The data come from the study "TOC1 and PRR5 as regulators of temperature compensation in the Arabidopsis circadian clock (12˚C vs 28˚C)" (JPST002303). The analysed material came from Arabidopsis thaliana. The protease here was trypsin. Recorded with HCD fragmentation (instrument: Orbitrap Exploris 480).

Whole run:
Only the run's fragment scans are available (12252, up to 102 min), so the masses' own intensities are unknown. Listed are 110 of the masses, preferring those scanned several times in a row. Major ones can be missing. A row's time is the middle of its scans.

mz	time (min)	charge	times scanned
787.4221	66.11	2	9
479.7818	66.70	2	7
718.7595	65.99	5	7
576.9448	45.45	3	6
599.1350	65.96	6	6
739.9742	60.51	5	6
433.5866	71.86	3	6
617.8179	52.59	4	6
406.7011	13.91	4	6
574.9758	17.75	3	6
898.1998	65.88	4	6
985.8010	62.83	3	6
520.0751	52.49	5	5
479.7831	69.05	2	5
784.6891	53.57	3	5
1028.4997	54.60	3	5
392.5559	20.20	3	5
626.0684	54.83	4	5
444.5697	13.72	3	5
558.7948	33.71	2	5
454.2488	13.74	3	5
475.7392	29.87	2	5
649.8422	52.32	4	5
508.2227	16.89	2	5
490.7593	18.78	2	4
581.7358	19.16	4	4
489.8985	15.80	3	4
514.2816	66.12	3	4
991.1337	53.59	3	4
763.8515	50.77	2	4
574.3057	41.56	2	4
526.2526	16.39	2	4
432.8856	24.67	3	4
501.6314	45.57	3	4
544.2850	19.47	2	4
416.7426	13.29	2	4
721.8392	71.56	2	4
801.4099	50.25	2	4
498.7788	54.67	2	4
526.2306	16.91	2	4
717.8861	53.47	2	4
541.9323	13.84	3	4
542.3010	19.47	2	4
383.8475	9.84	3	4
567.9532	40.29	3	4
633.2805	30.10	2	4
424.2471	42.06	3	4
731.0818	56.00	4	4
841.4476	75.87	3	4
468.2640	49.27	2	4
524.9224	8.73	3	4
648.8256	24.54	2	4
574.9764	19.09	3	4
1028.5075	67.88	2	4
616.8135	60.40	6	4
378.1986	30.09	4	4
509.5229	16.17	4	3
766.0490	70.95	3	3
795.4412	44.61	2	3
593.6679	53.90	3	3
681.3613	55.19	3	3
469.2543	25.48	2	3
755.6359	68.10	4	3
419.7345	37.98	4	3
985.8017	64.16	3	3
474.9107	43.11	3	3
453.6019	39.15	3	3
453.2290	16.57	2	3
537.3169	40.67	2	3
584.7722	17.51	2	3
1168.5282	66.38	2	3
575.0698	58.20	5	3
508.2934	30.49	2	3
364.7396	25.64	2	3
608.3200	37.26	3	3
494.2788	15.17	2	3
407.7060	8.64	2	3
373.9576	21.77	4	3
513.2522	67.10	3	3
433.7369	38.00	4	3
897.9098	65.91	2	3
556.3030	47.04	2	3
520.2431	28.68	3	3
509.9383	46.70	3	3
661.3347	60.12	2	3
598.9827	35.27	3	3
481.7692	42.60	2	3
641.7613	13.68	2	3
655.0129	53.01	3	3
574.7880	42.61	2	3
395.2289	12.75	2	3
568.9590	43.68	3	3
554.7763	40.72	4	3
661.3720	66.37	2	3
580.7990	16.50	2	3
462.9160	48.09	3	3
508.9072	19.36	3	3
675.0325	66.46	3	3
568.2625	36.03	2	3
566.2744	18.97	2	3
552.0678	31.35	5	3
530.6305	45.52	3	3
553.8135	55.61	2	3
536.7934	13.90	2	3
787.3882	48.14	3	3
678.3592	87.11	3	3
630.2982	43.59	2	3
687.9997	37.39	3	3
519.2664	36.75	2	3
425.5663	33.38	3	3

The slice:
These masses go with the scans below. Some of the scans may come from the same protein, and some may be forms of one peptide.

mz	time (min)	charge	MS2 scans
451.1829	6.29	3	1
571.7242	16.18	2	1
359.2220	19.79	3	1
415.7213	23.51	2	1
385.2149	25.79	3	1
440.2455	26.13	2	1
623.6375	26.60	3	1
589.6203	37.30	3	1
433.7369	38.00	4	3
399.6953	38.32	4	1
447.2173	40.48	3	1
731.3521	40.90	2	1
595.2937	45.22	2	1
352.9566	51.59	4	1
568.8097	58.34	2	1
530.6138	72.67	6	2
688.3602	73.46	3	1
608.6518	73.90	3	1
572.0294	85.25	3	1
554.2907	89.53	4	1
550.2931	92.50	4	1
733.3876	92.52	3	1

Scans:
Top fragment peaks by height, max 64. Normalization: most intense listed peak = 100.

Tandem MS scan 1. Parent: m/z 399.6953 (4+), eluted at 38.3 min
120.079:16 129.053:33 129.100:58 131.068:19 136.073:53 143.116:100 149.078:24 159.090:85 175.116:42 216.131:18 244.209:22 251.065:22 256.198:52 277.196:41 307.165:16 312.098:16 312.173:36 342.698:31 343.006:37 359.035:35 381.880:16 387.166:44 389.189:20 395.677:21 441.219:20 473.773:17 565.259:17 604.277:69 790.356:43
Candidates:
* SKYDAAGIWYEHR: 0.99
From: Cytosolic isocitrate dehydrogenase [NADP] (CICDH, Q9SRZ6)
Peak labels:
120.079 16 unknown
129.053 33 unknown
129.100 58 unknown
131.068 19 unknown
136.073 53 immonium Y
143.116 100 unknown
149.078 24 unknown
159.090 85 immonium W
175.116 42 y1
216.131 18 b2
244.209 22 unknown
251.065 22 unknown
256.198 52 unknown
277.196 41 unknown
307.165 16 unknown
312.098 16 unknown
312.173 36 y2
342.698 31 unknown
343.006 37 unknown
359.035 35 unknown
381.880 16 unknown
387.166 44 y5-NH3²⁺
389.189 20 unknown
395.677 21 y5²⁺
441.219 20 y3
473.773 17 unknown
565.259 17 b5
604.277 69 y4
790.356 43 y5

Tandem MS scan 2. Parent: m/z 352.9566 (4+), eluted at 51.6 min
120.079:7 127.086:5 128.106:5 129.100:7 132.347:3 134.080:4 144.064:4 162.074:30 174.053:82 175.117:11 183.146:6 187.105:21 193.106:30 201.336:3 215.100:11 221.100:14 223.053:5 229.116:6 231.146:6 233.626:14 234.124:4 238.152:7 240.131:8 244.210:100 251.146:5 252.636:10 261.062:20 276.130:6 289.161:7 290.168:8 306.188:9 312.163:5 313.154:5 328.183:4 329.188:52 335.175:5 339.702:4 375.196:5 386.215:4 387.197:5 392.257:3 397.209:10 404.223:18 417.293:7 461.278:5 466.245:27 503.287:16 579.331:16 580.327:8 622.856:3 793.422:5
Candidates:
* KQFVIDVLHPGR: 0.99
From: Small ribosomal subunit protein eS24z (RPS24A, Q9SS17) (or a close relative)
Peak labels:
120.079 7 b2-H2O²⁺
127.086 5 unknown
128.106 5 unknown
129.100 7 unknown
132.347 3 unknown
134.080 4 unknown
144.064 4 unknown
162.074 30 unknown
174.053 82 unknown
175.117 11 y1
183.146 6 unknown
187.105 21 unknown
193.106 30 unknown
201.336 3 unknown
215.100 11 unknown
221.100 14 unknown
223.053 5 unknown
229.116 6 unknown
231.146 6 unknown
233.626 14 y4²⁺
234.124 4 unknown
238.152 7 unknown
240.131 8 b2-NH3
244.210 100 unknown
251.146 5 unknown
252.636 10 unknown
261.062 20 unknown
276.130 6 unknown
289.161 7 unknown
290.168 8 y5²⁺
306.188 9 unknown
312.163 5 y3-NH3
313.154 5 unknown
328.183 4 int VID
329.188 52 y3
335.175 5 unknown
339.702 4 y6²⁺
375.196 5 int QFV
386.215 4 b3-H2O
387.197 5 b3-NH3
392.257 3 unknown
397.209 10 y7²⁺
404.223 18 b3
417.293 7 unknown
461.278 5 unknown
466.245 27 y4
503.287 16 y9²⁺
579.331 16 y5
580.327 8 b10-H2O²⁺
622.856 3 unknown
793.422 5 y7

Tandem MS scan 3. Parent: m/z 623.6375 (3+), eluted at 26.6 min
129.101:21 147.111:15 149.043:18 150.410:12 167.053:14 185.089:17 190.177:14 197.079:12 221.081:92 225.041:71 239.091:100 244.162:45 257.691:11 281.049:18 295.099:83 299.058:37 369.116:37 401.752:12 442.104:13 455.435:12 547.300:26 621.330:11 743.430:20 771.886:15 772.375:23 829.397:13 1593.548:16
Candidates:
* NPDGVQRDEDPVTTTPK: 0.90
From: Sister chromatid cohesion protein PDS5 homolog A (PDS5A, B6EUB3)
Peak labels:
129.101 21 y1-H2O
147.111 15 y1
149.043 18 unknown
150.410 12 unknown
167.053 14 unknown
185.089 17 unknown
190.177 14 unknown
197.079 12 unknown
221.081 92 unknown
225.041 71 unknown
239.091 100 unknown
244.162 45 y2
257.691 11 unknown
281.049 18 unknown
295.099 83 unknown
299.058 37 unknown
369.116 37 unknown
401.752 12 unknown
442.104 13 unknown
455.435 12 unknown
547.300 26 y5
621.330 11 unknown
743.430 20 y7
771.886 15 y14²⁺
772.375 23 unknown
829.397 13 y15²⁺
1593.548 16 unknown

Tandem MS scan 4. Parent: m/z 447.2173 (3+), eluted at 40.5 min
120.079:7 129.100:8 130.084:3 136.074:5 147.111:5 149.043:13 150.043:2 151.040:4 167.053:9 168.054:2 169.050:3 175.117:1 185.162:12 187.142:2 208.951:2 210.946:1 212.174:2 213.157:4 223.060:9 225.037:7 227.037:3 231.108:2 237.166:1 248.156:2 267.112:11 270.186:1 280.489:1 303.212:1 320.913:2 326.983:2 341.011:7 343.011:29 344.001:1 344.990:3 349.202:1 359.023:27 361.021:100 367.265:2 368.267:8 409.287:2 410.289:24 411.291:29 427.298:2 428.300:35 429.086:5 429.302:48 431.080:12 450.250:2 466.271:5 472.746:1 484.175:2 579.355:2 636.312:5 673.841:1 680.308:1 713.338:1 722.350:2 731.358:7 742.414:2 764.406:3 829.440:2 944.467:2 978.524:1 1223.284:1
Candidates:
* M[Oxidation]TFDSYLYKR: 0.90
From: Geranylgeranyl diphosphate reductase, chloroplastic (CHLP, Q9CA67)
Peak labels:
120.079 7 immonium F
129.100 8 unknown
130.084 3 unknown
136.074 5 immonium Y
147.111 5 unknown
149.043 13 unknown
150.043 2 unknown
151.040 4 unknown
167.053 9 unknown
168.054 2 unknown
169.050 3 unknown
175.117 1 y1
185.162 12 unknown
187.142 2 unknown
208.951 2 unknown
210.946 1 unknown
212.174 2 unknown
213.157 4 unknown
223.060 9 unknown
225.037 7 unknown
227.037 3 unknown
231.108 2 unknown
237.166 1 unknown
248.156 2 unknown
267.112 11 unknown
270.186 1 unknown
280.489 1 unknown
303.212 1 y2
320.913 2 unknown
326.983 2 unknown
341.011 7 unknown
343.011 29 unknown
344.001 1 unknown
344.990 3 unknown
349.202 1 unknown
359.023 27 unknown
361.021 100 unknown
367.265 2 unknown
368.267 8 unknown
409.287 2 unknown
410.289 24 unknown
411.291 29 unknown
427.298 2 unknown
428.300 35 unknown
429.086 5 unknown
429.302 48 unknown
431.080 12 unknown
450.250 2 unknown
466.271 5 y3
472.746 1 y7²⁺
484.175 2 unknown
579.355 2 y4
636.312 5 unknown
673.841 1 unknown
680.308 1 unknown
713.338 1 unknown
722.350 2 unknown
731.358 7 unknown
742.414 2 y5
764.406 3 unknown
829.440 2 y6
944.467 2 y7
978.524 1 unknown
1223.284 1 unknown

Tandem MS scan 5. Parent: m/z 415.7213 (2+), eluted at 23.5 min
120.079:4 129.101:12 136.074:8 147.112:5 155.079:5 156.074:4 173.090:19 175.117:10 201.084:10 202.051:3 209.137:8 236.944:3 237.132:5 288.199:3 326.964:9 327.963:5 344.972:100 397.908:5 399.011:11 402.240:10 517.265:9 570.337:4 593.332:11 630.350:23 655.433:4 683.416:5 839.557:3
Candidates:
* AELDNLR: 0.99
From: Monothiol glutaredoxin-S17 (GRXS17, Q9ZPH2)
Peak labels:
120.079 4 unknown
129.101 12 unknown
136.074 8 unknown
147.112 5 unknown
155.079 5 unknown
156.074 4 unknown
173.090 19 a2
175.117 10 y1
201.084 10 b2
202.051 3 unknown
209.137 8 unknown
236.944 3 unknown
237.132 5 unknown
288.199 3 y2
326.964 9 unknown
327.963 5 unknown
344.972 100 unknown
397.908 5 unknown
399.011 11 unknown
402.240 10 y3
517.265 9 y4
570.337 4 unknown
593.332 11 unknown
630.350 23 y5
655.433 4 unknown
683.416 5 unknown
839.557 3 unknown

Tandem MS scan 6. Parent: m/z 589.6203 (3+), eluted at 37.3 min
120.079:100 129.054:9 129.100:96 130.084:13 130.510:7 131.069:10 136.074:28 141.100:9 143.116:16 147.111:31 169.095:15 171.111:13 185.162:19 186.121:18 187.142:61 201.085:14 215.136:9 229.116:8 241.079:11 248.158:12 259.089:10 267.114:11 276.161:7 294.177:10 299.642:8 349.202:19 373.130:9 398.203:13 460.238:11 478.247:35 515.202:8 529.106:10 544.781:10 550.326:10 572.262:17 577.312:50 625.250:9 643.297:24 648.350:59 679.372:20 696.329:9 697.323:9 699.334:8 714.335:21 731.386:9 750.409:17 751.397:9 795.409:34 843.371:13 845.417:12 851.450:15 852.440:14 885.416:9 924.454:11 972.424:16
Candidates:
* AKDEQAAEEFAVETTK: 0.99
From: TSA1-like protein (NAI2, Q9LSB4)
Peak labels:
120.079 100 immonium F
129.054 9 unknown
129.100 96 y1-H2O
130.084 13 y1-NH3
130.510 7 unknown
131.069 10 unknown
136.074 28 unknown
141.100 9 unknown
143.116 16 int AV-CO
147.111 31 y1
169.095 15 unknown
171.111 13 int AV
185.162 19 unknown
186.121 18 unknown
187.142 61 unknown
201.085 14 int AE
215.136 9 unknown
229.116 8 int VE
241.079 11 int EE-H2O
248.158 12 y2
259.089 10 int EE
267.114 11 unknown
276.161 7 unknown
294.177 10 unknown
299.642 8 unknown
349.202 19 y3
373.130 9 int DEQ
398.203 13 y7²⁺
460.238 11 y4-H2O
478.247 35 y4
515.202 8 unknown
529.106 10 unknown
544.781 10 unknown
550.326 10 unknown
572.262 17 b5
577.312 50 y5
625.250 9 unknown
643.297 24 b6
648.350 59 y6
679.372 20 unknown
696.329 9 b7-H2O
697.323 9 unknown
699.334 8 unknown
714.335 21 b7
731.386 9 unknown
750.409 17 unknown
751.397 9 unknown
795.409 34 y7
843.371 13 b8
845.417 12 unknown
851.450 15 unknown
852.440 14 unknown
885.416 9 unknown
924.454 11 y8
972.424 16 b9

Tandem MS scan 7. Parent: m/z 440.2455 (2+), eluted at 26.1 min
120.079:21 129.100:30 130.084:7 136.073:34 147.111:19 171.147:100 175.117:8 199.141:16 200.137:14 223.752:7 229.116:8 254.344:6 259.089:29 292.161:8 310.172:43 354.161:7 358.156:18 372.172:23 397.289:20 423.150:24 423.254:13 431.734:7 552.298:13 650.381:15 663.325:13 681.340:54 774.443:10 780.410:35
Candidates:
* VVEEIYK: 0.99
From: Glutamate--glyoxylate aminotransferase 1 (GGAT1, Q9LR30)
Peak labels:
120.079 21 unknown
129.100 30 y1-H2O
130.084 7 y1-NH3
136.073 34 immonium Y
147.111 19 y1
171.147 100 a2
175.117 8 unknown
199.141 16 b2
200.137 14 unknown
223.752 7 unknown
229.116 8 int VE
254.344 6 unknown
259.089 29 int EE
292.161 8 y2-H2O
310.172 43 y2
354.161 7 int EEI-H2O
358.156 18 int VEE
372.172 23 int EEI
397.289 20 unknown
423.150 24 unknown
423.254 13 y3
431.734 7 unknown
552.298 13 y4
650.381 15 unknown
663.325 13 y5-H2O
681.340 54 y5
774.443 10 unknown
780.410 35 y6

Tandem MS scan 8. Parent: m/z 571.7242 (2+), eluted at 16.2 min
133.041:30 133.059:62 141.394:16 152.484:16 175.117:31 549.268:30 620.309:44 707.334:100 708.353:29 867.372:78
Candidates:
* DC[Carbamidomethyl]C[Carbamidomethyl]SATC[Carbamidomethyl]LR: 0.90
From: Plant-specific TFIIB-related protein 1 (PBRP1, O23215)
Peak labels:
133.041 30 immonium C(cam)
133.059 62 unknown
141.394 16 unknown
152.484 16 unknown
175.117 31 y1
549.268 30 unknown
620.309 44 y5
707.334 100 unknown
708.353 29 unknown
867.372 78 y7

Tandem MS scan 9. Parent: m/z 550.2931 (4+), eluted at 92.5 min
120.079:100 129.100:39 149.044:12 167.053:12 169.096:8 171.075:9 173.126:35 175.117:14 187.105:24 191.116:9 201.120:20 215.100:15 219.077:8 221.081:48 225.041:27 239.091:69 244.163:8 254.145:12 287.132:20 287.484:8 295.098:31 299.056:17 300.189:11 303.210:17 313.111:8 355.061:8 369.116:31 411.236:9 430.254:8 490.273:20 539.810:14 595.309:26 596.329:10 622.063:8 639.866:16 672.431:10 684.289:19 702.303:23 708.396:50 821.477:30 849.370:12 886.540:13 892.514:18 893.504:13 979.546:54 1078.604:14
Candidates:
* DMKPETFASLVSAILYEKR: 0.99
From: Proteasome subunit beta type-3-A (PBC1, Q9XI05) (or a close relative)
Peak labels:
120.079 100 immonium F
129.100 39 unknown
149.044 12 unknown
167.053 12 unknown
169.096 8 int VS-H2O
171.075 9 unknown
173.126 35 int SL-CO
175.117 14 y1
187.105 24 int VS
191.116 9 unknown
201.120 20 int SL
215.100 15 unknown
219.077 8 a2
221.081 48 unknown
225.041 27 unknown
239.091 69 unknown
244.163 8 unknown
254.145 12 unknown
287.132 20 unknown
287.484 8 unknown
295.098 31 unknown
299.056 17 unknown
300.189 11 int SLV
303.210 17 y2
313.111 8 unknown
355.061 8 unknown
369.116 31 unknown
411.236 9 unknown
430.254 8 unknown
490.273 20 y8²⁺
539.810 14 y9²⁺
595.309 26 y4
596.329 10 unknown
622.063 8 unknown
639.866 16 y11²⁺
672.431 10 unknown
684.289 19 b6-H2O
702.303 23 b6
708.396 50 y5
821.477 30 y6
849.370 12 b7
886.540 13 unknown
892.514 18 y7
893.504 13 unknown
979.546 54 y8
1078.604 14 y9

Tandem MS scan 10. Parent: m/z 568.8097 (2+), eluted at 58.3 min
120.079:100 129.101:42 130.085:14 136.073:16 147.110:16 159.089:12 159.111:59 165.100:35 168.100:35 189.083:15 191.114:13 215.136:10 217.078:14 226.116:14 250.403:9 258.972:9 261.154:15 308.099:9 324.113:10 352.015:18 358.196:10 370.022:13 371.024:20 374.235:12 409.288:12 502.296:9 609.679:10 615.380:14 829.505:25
Candidates:
* FC[Carbamidomethyl]TLLQLNK: 0.99
From: Plant-specific TFIIB-related protein 1 (PBRP1, O23215)
Peak labels:
120.079 100 immonium F
129.101 42 y1-H2O
130.085 14 y1-NH3
136.073 16 unknown
147.110 16 y1
159.089 12 unknown
159.111 59 unknown
165.100 35 unknown
168.100 35 unknown
189.083 15 unknown
191.114 13 unknown
215.136 10 unknown
217.078 14 unknown
226.116 14 unknown
250.403 9 unknown
258.972 9 unknown
261.154 15 y2
308.099 9 b2
324.113 10 unknown
352.015 18 unknown
358.196 10 unknown
370.022 13 unknown
371.024 20 unknown
374.235 12 y3
409.288 12 unknown
502.296 9 y4
609.679 10 unknown
615.380 14 y5
829.505 25 y7

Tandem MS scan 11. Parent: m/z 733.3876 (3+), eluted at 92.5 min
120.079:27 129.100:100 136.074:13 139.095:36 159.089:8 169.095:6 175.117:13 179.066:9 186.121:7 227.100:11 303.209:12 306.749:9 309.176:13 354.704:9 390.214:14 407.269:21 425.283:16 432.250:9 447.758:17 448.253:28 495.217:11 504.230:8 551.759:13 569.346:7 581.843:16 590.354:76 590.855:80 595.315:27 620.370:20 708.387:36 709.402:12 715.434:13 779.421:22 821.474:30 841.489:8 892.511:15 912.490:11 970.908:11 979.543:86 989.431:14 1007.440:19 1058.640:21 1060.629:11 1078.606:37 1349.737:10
Same neutral mass as scan 9, at another charge and at about the same time. Recurring here: that scan's y1, y2, y4, y5, y6, y7, y8 and y9.
Candidates:
* DMKPETFASLVSAILYEKR: 0.99
From: Proteasome subunit beta type-3-A (PBC1, Q9XI05) (or a close relative)
Peak labels:
120.079 27 immonium F
129.100 100 unknown
136.074 13 immonium Y
139.095 36 unknown
159.089 8 unknown
169.095 6 unknown
175.117 13 y1
179.066 9 unknown
186.121 7 unknown
227.100 11 unknown
303.209 12 y2
306.749 9 unknown
309.176 13 unknown
354.704 9 y5²⁺
390.214 14 unknown
407.269 21 unknown
425.283 16 unknown
432.250 9 y3
447.758 17 unknown
448.253 28 unknown
495.217 11 b9-H2O²⁺
504.230 8 b9²⁺
551.759 13 b10-H2O²⁺
569.346 7 unknown
581.843 16 unknown
590.354 76 unknown
590.855 80 unknown
595.315 27 y4
620.370 20 unknown
708.387 36 y5
709.402 12 unknown
715.434 13 unknown
779.421 22 unknown
821.474 30 y6
841.489 8 unknown
892.511 15 y7
912.490 11 y16²⁺
970.908 11 unknown
979.543 86 y8
989.431 14 b9-H2O
1007.440 19 b9
1058.640 21 unknown
1060.629 11 unknown
1078.606 37 y9
1349.737 10 y12

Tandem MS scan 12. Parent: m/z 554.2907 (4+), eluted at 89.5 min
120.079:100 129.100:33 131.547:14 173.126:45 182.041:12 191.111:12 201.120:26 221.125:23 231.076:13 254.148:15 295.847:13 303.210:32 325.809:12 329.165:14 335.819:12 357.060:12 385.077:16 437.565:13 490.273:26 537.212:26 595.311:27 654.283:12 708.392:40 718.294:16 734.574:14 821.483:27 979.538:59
Against scan 9, the neutral mass is about 15.99 Da heavier. Shared peaks include scan 9's y2, y4, y5, y6, y8 and y8²⁺. Moved by the same mass: scan 9's b6 to 718.294.
Candidates:
* DM[Oxidation]KPETFASLVSAILYEKR: 0.90
From: Proteasome subunit beta type-3-A (PBC1, Q9XI05) (or a close relative)
Peak labels:
120.079 100 immonium F
129.100 33 unknown
131.547 14 unknown
173.126 45 int SL-CO
182.041 12 unknown
191.111 12 unknown
201.120 26 int SL
221.125 23 unknown
231.076 13 unknown
254.148 15 unknown
295.847 13 unknown
303.210 32 y2
325.809 12 unknown
329.165 14 unknown
335.819 12 unknown
357.060 12 unknown
385.077 16 unknown
437.565 13 unknown
490.273 26 y8²⁺
537.212 26 unknown
595.311 27 y4
654.283 12 unknown
708.392 40 y5
718.294 16 b6
734.574 14 unknown
821.483 27 y6
979.538 59 y8

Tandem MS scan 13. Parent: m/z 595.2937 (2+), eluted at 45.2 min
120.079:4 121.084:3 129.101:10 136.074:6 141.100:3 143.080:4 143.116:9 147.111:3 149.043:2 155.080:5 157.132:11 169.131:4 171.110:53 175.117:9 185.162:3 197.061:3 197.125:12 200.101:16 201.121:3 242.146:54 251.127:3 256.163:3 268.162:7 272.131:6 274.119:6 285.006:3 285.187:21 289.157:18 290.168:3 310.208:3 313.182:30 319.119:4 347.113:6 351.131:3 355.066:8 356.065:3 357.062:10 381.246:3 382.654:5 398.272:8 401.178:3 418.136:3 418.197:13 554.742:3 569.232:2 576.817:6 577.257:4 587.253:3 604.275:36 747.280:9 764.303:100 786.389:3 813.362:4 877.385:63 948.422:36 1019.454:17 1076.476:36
Candidates:
* LGAAIC[Carbamidomethyl]WENR: 0.70
* IGAAIC[Carbamidomethyl]WENR: 0.30
I/L variants: identical fragment masses.
From: Nitrilase 1 (NIT1, P32961) (or a close relative)
Peak labels under the best match:
120.079 4 unknown
121.084 3 unknown
129.101 10 unknown
136.074 6 unknown
141.100 3 unknown
143.080 4 int AA
143.116 9 a2
147.111 3 unknown
149.043 2 unknown
155.080 5 unknown
157.132 11 unknown
169.131 4 unknown
171.110 53 b2
175.117 9 y1
185.162 3 unknown
197.061 3 unknown
197.125 12 unknown
200.101 16 int GAA
201.121 3 unknown
242.146 54 b3
251.127 3 unknown
256.163 3 int AAI
268.162 7 unknown
272.131 6 y2-NH3
274.119 6 int IC[Carbamidomethyl]
285.006 3 unknown
285.187 21 a4
289.157 18 y2
290.168 3 unknown
310.208 3 unknown
313.182 30 b4
319.119 4 int C[Carbamidomethyl]W-CO
347.113 6 int C[Carbamidomethyl]W
351.131 3 unknown
355.066 8 unknown
356.065 3 unknown
357.062 10 unknown
381.246 3 unknown
382.654 5 y5²⁺
398.272 8 unknown
401.178 3 unknown
418.136 3 unknown
418.197 13 y3
554.742 3 unknown
569.232 2 unknown
576.817 6 unknown
577.257 4 unknown
587.253 3 y4-NH3
604.275 36 y4
747.280 9 y5-NH3
764.303 100 y5
786.389 3 unknown
813.362 4 unknown
877.385 63 y6
948.422 36 y7
1019.454 17 y8
1076.476 36 y9

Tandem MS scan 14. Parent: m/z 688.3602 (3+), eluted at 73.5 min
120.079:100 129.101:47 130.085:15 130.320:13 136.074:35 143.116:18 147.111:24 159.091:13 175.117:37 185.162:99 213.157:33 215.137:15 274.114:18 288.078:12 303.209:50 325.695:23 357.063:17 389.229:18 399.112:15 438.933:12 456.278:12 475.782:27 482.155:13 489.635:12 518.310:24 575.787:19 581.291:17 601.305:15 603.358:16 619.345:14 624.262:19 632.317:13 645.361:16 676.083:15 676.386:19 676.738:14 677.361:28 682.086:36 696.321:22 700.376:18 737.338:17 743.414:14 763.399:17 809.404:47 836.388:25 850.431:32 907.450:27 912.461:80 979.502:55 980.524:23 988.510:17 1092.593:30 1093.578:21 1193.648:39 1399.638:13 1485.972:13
Candidates:
* VLEDGDLQTLGIIDYDKR: 0.90
From: Carotenoid 9,10(9',10')-cleavage dioxygenase 1 (CCD1, O65572)
Peak labels:
120.079 100 unknown
129.101 47 unknown
130.085 15 unknown
130.320 13 unknown
136.074 35 immonium Y
143.116 18 unknown
147.111 24 unknown
159.091 13 unknown
175.117 37 y1
185.162 99 a2
213.157 33 b2
215.137 15 unknown
274.114 18 unknown
288.078 12 int DGD
303.209 50 y2
325.695 23 unknown
357.063 17 unknown
389.229 18 unknown
399.112 15 unknown
438.933 12 unknown
456.278 12 int LQTL
475.782 27 unknown
482.155 13 unknown
489.635 12 unknown
518.310 24 unknown
575.787 19 unknown
581.291 17 y4
601.305 15 unknown
603.358 16 unknown
619.345 14 unknown
624.262 19 unknown
632.317 13 unknown
645.361 16 unknown
676.083 15 unknown
676.386 19 unknown
676.738 14 unknown
677.361 28 unknown
682.086 36 unknown
696.321 22 y5
700.376 18 unknown
737.338 17 unknown
743.414 14 unknown
763.399 17 unknown
809.404 47 y6
836.388 25 unknown
850.431 32 unknown
907.450 27 unknown
912.461 80 unknown
979.502 55 y8
980.524 23 unknown
988.510 17 unknown
1092.593 30 y9
1093.578 21 unknown
1193.648 39 y10
1399.638 13 unknown
1485.972 13 unknown

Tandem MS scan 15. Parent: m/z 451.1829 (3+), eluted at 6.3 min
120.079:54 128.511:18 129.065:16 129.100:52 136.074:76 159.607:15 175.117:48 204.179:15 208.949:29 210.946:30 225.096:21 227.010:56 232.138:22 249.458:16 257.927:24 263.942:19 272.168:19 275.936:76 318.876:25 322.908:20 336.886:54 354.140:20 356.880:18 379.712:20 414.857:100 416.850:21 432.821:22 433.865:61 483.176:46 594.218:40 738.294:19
Candidates:
* SHEEFQC[Carbamidomethyl]SDGR: 0.99
From: Uncharacterized protein (At2g41960, A0A178VTC6)
Peak labels:
120.079 54 immonium F
128.511 18 unknown
129.065 16 unknown
129.100 52 unknown
136.074 76 unknown
159.607 15 unknown
175.117 48 y1
204.179 15 unknown
208.949 29 unknown
210.946 30 unknown
225.096 21 b2
227.010 56 unknown
232.138 22 y2
249.458 16 unknown
257.927 24 unknown
263.942 19 unknown
272.168 19 unknown
275.936 76 unknown
318.876 25 unknown
322.908 20 unknown
336.886 54 unknown
354.140 20 b3
356.880 18 unknown
379.712 20 unknown
414.857 100 unknown
416.850 21 unknown
432.821 22 unknown
433.865 61 unknown
483.176 46 b4
594.218 40 y5
738.294 19 unknown

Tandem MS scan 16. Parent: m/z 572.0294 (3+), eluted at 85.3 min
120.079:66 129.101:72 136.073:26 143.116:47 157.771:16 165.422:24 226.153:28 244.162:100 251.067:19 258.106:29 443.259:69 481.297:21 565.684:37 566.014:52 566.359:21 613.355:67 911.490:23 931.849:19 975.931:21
Candidates: no peptide assigned

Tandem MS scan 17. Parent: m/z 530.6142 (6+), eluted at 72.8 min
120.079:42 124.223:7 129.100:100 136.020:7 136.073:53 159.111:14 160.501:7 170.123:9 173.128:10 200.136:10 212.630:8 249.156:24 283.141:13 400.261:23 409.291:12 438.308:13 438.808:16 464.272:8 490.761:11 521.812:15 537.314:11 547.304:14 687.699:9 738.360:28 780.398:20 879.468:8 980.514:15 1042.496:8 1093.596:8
Candidates:
* AKLYFDSVGHYSRPDVLHLTVNEHPRK: 0.90
From: Nitrilase 1 (NIT1, P32961)
Peak labels:
120.079 42 immonium F
124.223 7 unknown
129.100 100 y1-H2O
136.020 7 unknown
136.073 53 immonium Y
159.111 14 unknown
160.501 7 unknown
170.123 9 unknown
173.128 10 unknown
200.136 10 b2
212.630 8 unknown
249.156 24 unknown
283.141 13 unknown
400.261 23 y3
409.291 12 unknown
438.308 13 unknown
438.808 16 unknown
464.272 8 unknown
490.761 11 y8²⁺
521.812 15 unknown
537.314 11 y4
547.304 14 y9²⁺
687.699 9 y17³⁺
738.360 28 unknown
780.398 20 y6
879.468 8 y7
980.514 15 y8
1042.496 8 unknown
1093.596 8 y9

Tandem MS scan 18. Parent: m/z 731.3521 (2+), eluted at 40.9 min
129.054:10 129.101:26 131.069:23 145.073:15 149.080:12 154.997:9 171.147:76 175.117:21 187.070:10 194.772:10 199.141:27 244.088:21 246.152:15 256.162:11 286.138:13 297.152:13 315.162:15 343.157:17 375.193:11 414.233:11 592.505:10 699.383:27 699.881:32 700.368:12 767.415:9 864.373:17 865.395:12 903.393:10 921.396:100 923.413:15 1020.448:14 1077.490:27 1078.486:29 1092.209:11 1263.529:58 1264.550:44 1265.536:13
Candidates:
* VVGEGVGSTWDEAR: 0.99
From: RNA polymerase II C-terminal domain phosphatase-like 1 (CPL1, Q5YDB6)
Peak labels:
129.054 10 unknown
129.101 26 unknown
131.069 23 unknown
145.073 15 unknown
149.080 12 unknown
154.997 9 unknown
171.147 76 a2
175.117 21 y1
187.070 10 unknown
194.772 10 unknown
199.141 27 b2
244.088 21 int GEG
246.152 15 y2
256.162 11 b3
286.138 13 int VGE
297.152 13 unknown
315.162 15 unknown
343.157 17 int VGEG
375.193 11 y3
414.233 11 unknown
592.505 10 unknown
699.383 27 unknown
699.881 32 unknown
700.368 12 unknown
767.415 9 unknown
864.373 17 y7
865.395 12 unknown
903.393 10 y8-H2O
921.396 100 y8
923.413 15 unknown
1020.448 14 y9
1077.490 27 y10
1078.486 29 y10 isotope
1092.209 11 unknown
1263.529 58 y12
1264.550 44 unknown
1265.536 13 unknown

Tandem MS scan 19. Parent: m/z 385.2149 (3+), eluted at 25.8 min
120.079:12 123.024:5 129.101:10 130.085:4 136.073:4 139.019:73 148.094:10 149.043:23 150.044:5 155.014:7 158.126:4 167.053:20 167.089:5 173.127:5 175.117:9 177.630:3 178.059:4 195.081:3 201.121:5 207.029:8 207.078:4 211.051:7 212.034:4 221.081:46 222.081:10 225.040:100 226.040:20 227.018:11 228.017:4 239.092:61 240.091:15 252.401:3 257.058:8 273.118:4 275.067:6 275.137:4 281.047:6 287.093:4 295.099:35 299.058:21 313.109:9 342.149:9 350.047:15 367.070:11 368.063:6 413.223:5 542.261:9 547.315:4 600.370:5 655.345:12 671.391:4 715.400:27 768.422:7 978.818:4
Candidates:
* LSGQLLEHTR: 0.90
From: Cysteine--tRNA ligase 2, cytoplasmic (At5g38830, B3LFA4)
Peak labels:
120.079 12 unknown
123.024 5 unknown
129.101 10 unknown
130.085 4 unknown
136.073 4 unknown
139.019 73 unknown
148.094 10 unknown
149.043 23 unknown
150.044 5 unknown
155.014 7 unknown
158.126 4 unknown
167.053 20 unknown
167.089 5 unknown
173.127 5 a2
175.117 9 y1
177.630 3 unknown
178.059 4 unknown
195.081 3 unknown
201.121 5 b2
207.029 8 unknown
207.078 4 unknown
211.051 7 unknown
212.034 4 unknown
221.081 46 unknown
222.081 10 unknown
225.040 100 unknown
226.040 20 unknown
227.018 11 unknown
228.017 4 unknown
239.092 61 unknown
240.091 15 unknown
252.401 3 unknown
257.058 8 unknown
273.118 4 unknown
275.067 6 unknown
275.137 4 unknown
281.047 6 unknown
287.093 4 unknown
295.099 35 unknown
299.058 21 unknown
313.109 9 unknown
342.149 9 unknown
350.047 15 unknown
367.070 11 unknown
368.063 6 unknown
413.223 5 y3
542.261 9 y4
547.315 4 unknown
600.370 5 unknown
655.345 12 y5
671.391 4 unknown
715.400 27 unknown
768.422 7 y6
978.818 4 unknown

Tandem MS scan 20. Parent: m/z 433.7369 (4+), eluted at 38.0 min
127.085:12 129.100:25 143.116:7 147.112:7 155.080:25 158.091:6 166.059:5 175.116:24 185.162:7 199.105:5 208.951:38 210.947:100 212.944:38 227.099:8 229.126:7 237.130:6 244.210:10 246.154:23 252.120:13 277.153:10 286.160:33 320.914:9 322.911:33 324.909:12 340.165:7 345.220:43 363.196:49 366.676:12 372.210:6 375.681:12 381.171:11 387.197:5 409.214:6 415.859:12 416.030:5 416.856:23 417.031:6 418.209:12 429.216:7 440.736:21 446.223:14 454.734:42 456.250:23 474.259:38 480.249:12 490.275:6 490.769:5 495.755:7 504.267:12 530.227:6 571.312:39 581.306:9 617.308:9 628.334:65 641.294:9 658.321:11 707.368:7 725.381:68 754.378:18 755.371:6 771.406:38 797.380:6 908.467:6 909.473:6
Candidates:
* KYHASAIHVPGPEVAR: 0.99
From: Nitrilase 1 (NIT1, P32961)
Peak labels:
127.085 12 int PG-CO
129.100 25 unknown
143.116 7 unknown
147.112 7 unknown
155.080 25 int PG
158.091 6 y1-NH3
166.059 5 unknown
175.116 24 y1
185.162 7 unknown
199.105 5 int PE-CO
208.951 38 unknown
210.947 100 unknown
212.944 38 unknown
227.099 8 int PE
229.126 7 y2-NH3
237.130 6 int HV
244.210 10 unknown
246.154 23 y2
252.120 13 unknown
277.153 10 y5-H2O²⁺
286.160 33 y5²⁺
320.914 9 unknown
322.911 33 unknown
324.909 12 unknown
340.165 7 unknown
345.220 43 y3
363.196 49 y7²⁺
366.676 12 unknown
372.210 6 unknown
375.681 12 unknown
381.171 11 int PGPE
387.197 5 unknown
409.214 6 int SAIH
415.859 12 unknown
416.030 5 unknown
416.856 23 unknown
417.031 6 unknown
418.209 12 unknown
429.216 7 b3
440.736 21 unknown
446.223 14 b8-NH3²⁺
454.734 42 b8²⁺
456.250 23 y4-H2O
474.259 38 y4
480.249 12 unknown
490.275 6 unknown
490.769 5 unknown
495.755 7 b9-NH3²⁺
504.267 12 b9²⁺
530.227 6 unknown
571.312 39 y5
581.306 9 b11²⁺
617.308 9 unknown
628.334 65 y6
641.294 9 b6-NH3
658.321 11 b6
707.368 7 y7-H2O
725.381 68 y7
754.378 18 b7-NH3
755.371 6 unknown
771.406 38 b7
797.380 6 unknown
908.467 6 b8
909.473 6 b8 isotope

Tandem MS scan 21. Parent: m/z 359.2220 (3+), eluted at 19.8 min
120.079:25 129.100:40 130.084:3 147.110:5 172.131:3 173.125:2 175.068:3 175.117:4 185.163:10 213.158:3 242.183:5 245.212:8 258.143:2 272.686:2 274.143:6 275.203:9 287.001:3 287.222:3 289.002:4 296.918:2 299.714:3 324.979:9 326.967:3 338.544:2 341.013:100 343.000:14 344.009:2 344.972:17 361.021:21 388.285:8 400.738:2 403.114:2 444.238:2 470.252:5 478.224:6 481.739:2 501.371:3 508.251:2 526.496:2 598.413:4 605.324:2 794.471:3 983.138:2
Candidates:
* FKDSPLLKK: 0.99
From: Uncharacterized protein (At2g03420, A0A654ET57)
Peak labels:
120.079 25 immonium F
129.100 40 y1-H2O
130.084 3 y1-NH3
147.110 5 y1
172.131 3 unknown
173.125 2 unknown
175.068 3 unknown
175.117 4 unknown
185.163 10 unknown
213.158 3 unknown
242.183 5 unknown
245.212 8 unknown
258.143 2 unknown
272.686 2 unknown
274.143 6 unknown
275.203 9 y2
287.001 3 unknown
287.222 3 unknown
289.002 4 unknown
296.918 2 unknown
299.714 3 y5²⁺
324.979 9 unknown
326.967 3 unknown
338.544 2 unknown
341.013 100 unknown
343.000 14 unknown
344.009 2 unknown
344.972 17 unknown
361.021 21 unknown
388.285 8 y3
400.738 2 y7²⁺
403.114 2 unknown
444.238 2 unknown
470.252 5 unknown
478.224 6 b4
481.739 2 unknown
501.371 3 y4
508.251 2 unknown
526.496 2 unknown
598.413 4 y5
605.324 2 unknown
794.471 3 unknown
983.138 2 unknown

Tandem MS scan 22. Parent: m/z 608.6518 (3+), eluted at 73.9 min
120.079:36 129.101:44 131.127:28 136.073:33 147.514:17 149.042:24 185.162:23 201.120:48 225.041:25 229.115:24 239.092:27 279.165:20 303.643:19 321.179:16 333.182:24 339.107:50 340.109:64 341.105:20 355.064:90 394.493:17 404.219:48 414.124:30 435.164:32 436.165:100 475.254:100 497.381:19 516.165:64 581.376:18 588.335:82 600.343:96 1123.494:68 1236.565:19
Candidates:
* DLVNHPNFDAIIAAGTR: 0.90
From: TSA1-like protein (NAI2, Q9LSB4)
Peak labels:
120.079 36 immonium F
129.101 44 unknown
131.127 28 unknown
136.073 33 unknown
147.514 17 unknown
149.042 24 unknown
185.162 23 unknown
201.120 48 a2
225.041 25 unknown
229.115 24 b2
239.092 27 unknown
279.165 20 unknown
303.643 19 unknown
321.179 16 unknown
333.182 24 y3
339.107 50 unknown
340.109 64 unknown
341.105 20 unknown
355.064 90 unknown
394.493 17 unknown
404.219 48 y4
414.124 30 unknown
435.164 32 unknown
436.165 100 unknown
475.254 100 y5
497.381 19 unknown
516.165 64 unknown
581.376 18 unknown
588.335 82 y6
600.343 96 unknown
1123.494 68 b10
1236.565 19 unknown

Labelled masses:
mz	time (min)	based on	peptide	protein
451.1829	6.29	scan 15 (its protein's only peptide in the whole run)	SHEEFQC[Carbamidomethyl]SDGR	Uncharacterized protein (A0A178VTC6) (rests on one peptide)
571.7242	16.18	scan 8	DC[Carbamidomethyl]C[Carbamidomethyl]SATC[Carbamidomethyl]LR	PBRP1
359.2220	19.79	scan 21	FKDSPLLKK	Uncharacterized protein (A0A654ET57)
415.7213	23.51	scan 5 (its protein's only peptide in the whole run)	AELDNLR	GRXS17 (rests on one peptide)
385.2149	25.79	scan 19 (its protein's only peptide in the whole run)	LSGQLLEHTR	At5g38830 (rests on one peptide)
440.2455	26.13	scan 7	VVEEIYK	GGAT1
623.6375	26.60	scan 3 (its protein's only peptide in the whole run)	NPDGVQRDEDPVTTTPK	PDS5A (rests on one peptide)
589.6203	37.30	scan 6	AKDEQAAEEFAVETTK	NAI2
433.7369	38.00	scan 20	KYHASAIHVPGPEVAR	NIT1
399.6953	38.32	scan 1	SKYDAAGIWYEHR	CICDH
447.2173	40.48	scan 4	M[Oxidation]TFDSYLYKR	CHLP
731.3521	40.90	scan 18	VVGEGVGSTWDEAR	CPL1
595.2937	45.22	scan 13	LGAAIC[Carbamidomethyl]WENR (I or L uncertain)	NIT1 (or a close relative)
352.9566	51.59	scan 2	KQFVIDVLHPGR	RPS24A (or a close relative)
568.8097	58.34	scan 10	FC[Carbamidomethyl]TLLQLNK	PBRP1
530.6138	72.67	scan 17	AKLYFDSVGHYSRPDVLHLTVNEHPRK	NIT1
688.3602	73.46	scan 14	VLEDGDLQTLGIIDYDKR	CCD1
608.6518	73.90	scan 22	DLVNHPNFDAIIAAGTR	NAI2
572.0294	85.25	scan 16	not assigned	-
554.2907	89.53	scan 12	DM[Oxidation]KPETFASLVSAILYEKR	PBC1 (or a close relative)
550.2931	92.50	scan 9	DMKPETFASLVSAILYEKR	PBC1 (or a close relative)
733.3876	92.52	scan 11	DMKPETFASLVSAILYEKR	PBC1 (or a close relative)

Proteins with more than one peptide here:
- Scans 6 and 22: 2 peptides of TSA1-like protein (NAI2, Q9LSB4). These scans cover residues 604-620 and 743-758 of its 772 residues.
- Scans 8 and 10: 2 peptides of Plant-specific TFIIB-related protein 1 (PBRP1, O23215). These scans cover residues 160-168 and 236-244 of its 503 residues.
- Scans 13, 17 and 20: 3 peptides of Nitrilase 1 (NIT1, P32961). These scans cover residues 94-109, 181-190 and 303-329 of its 346 residues. 1 of the peptides could also come from a close relative.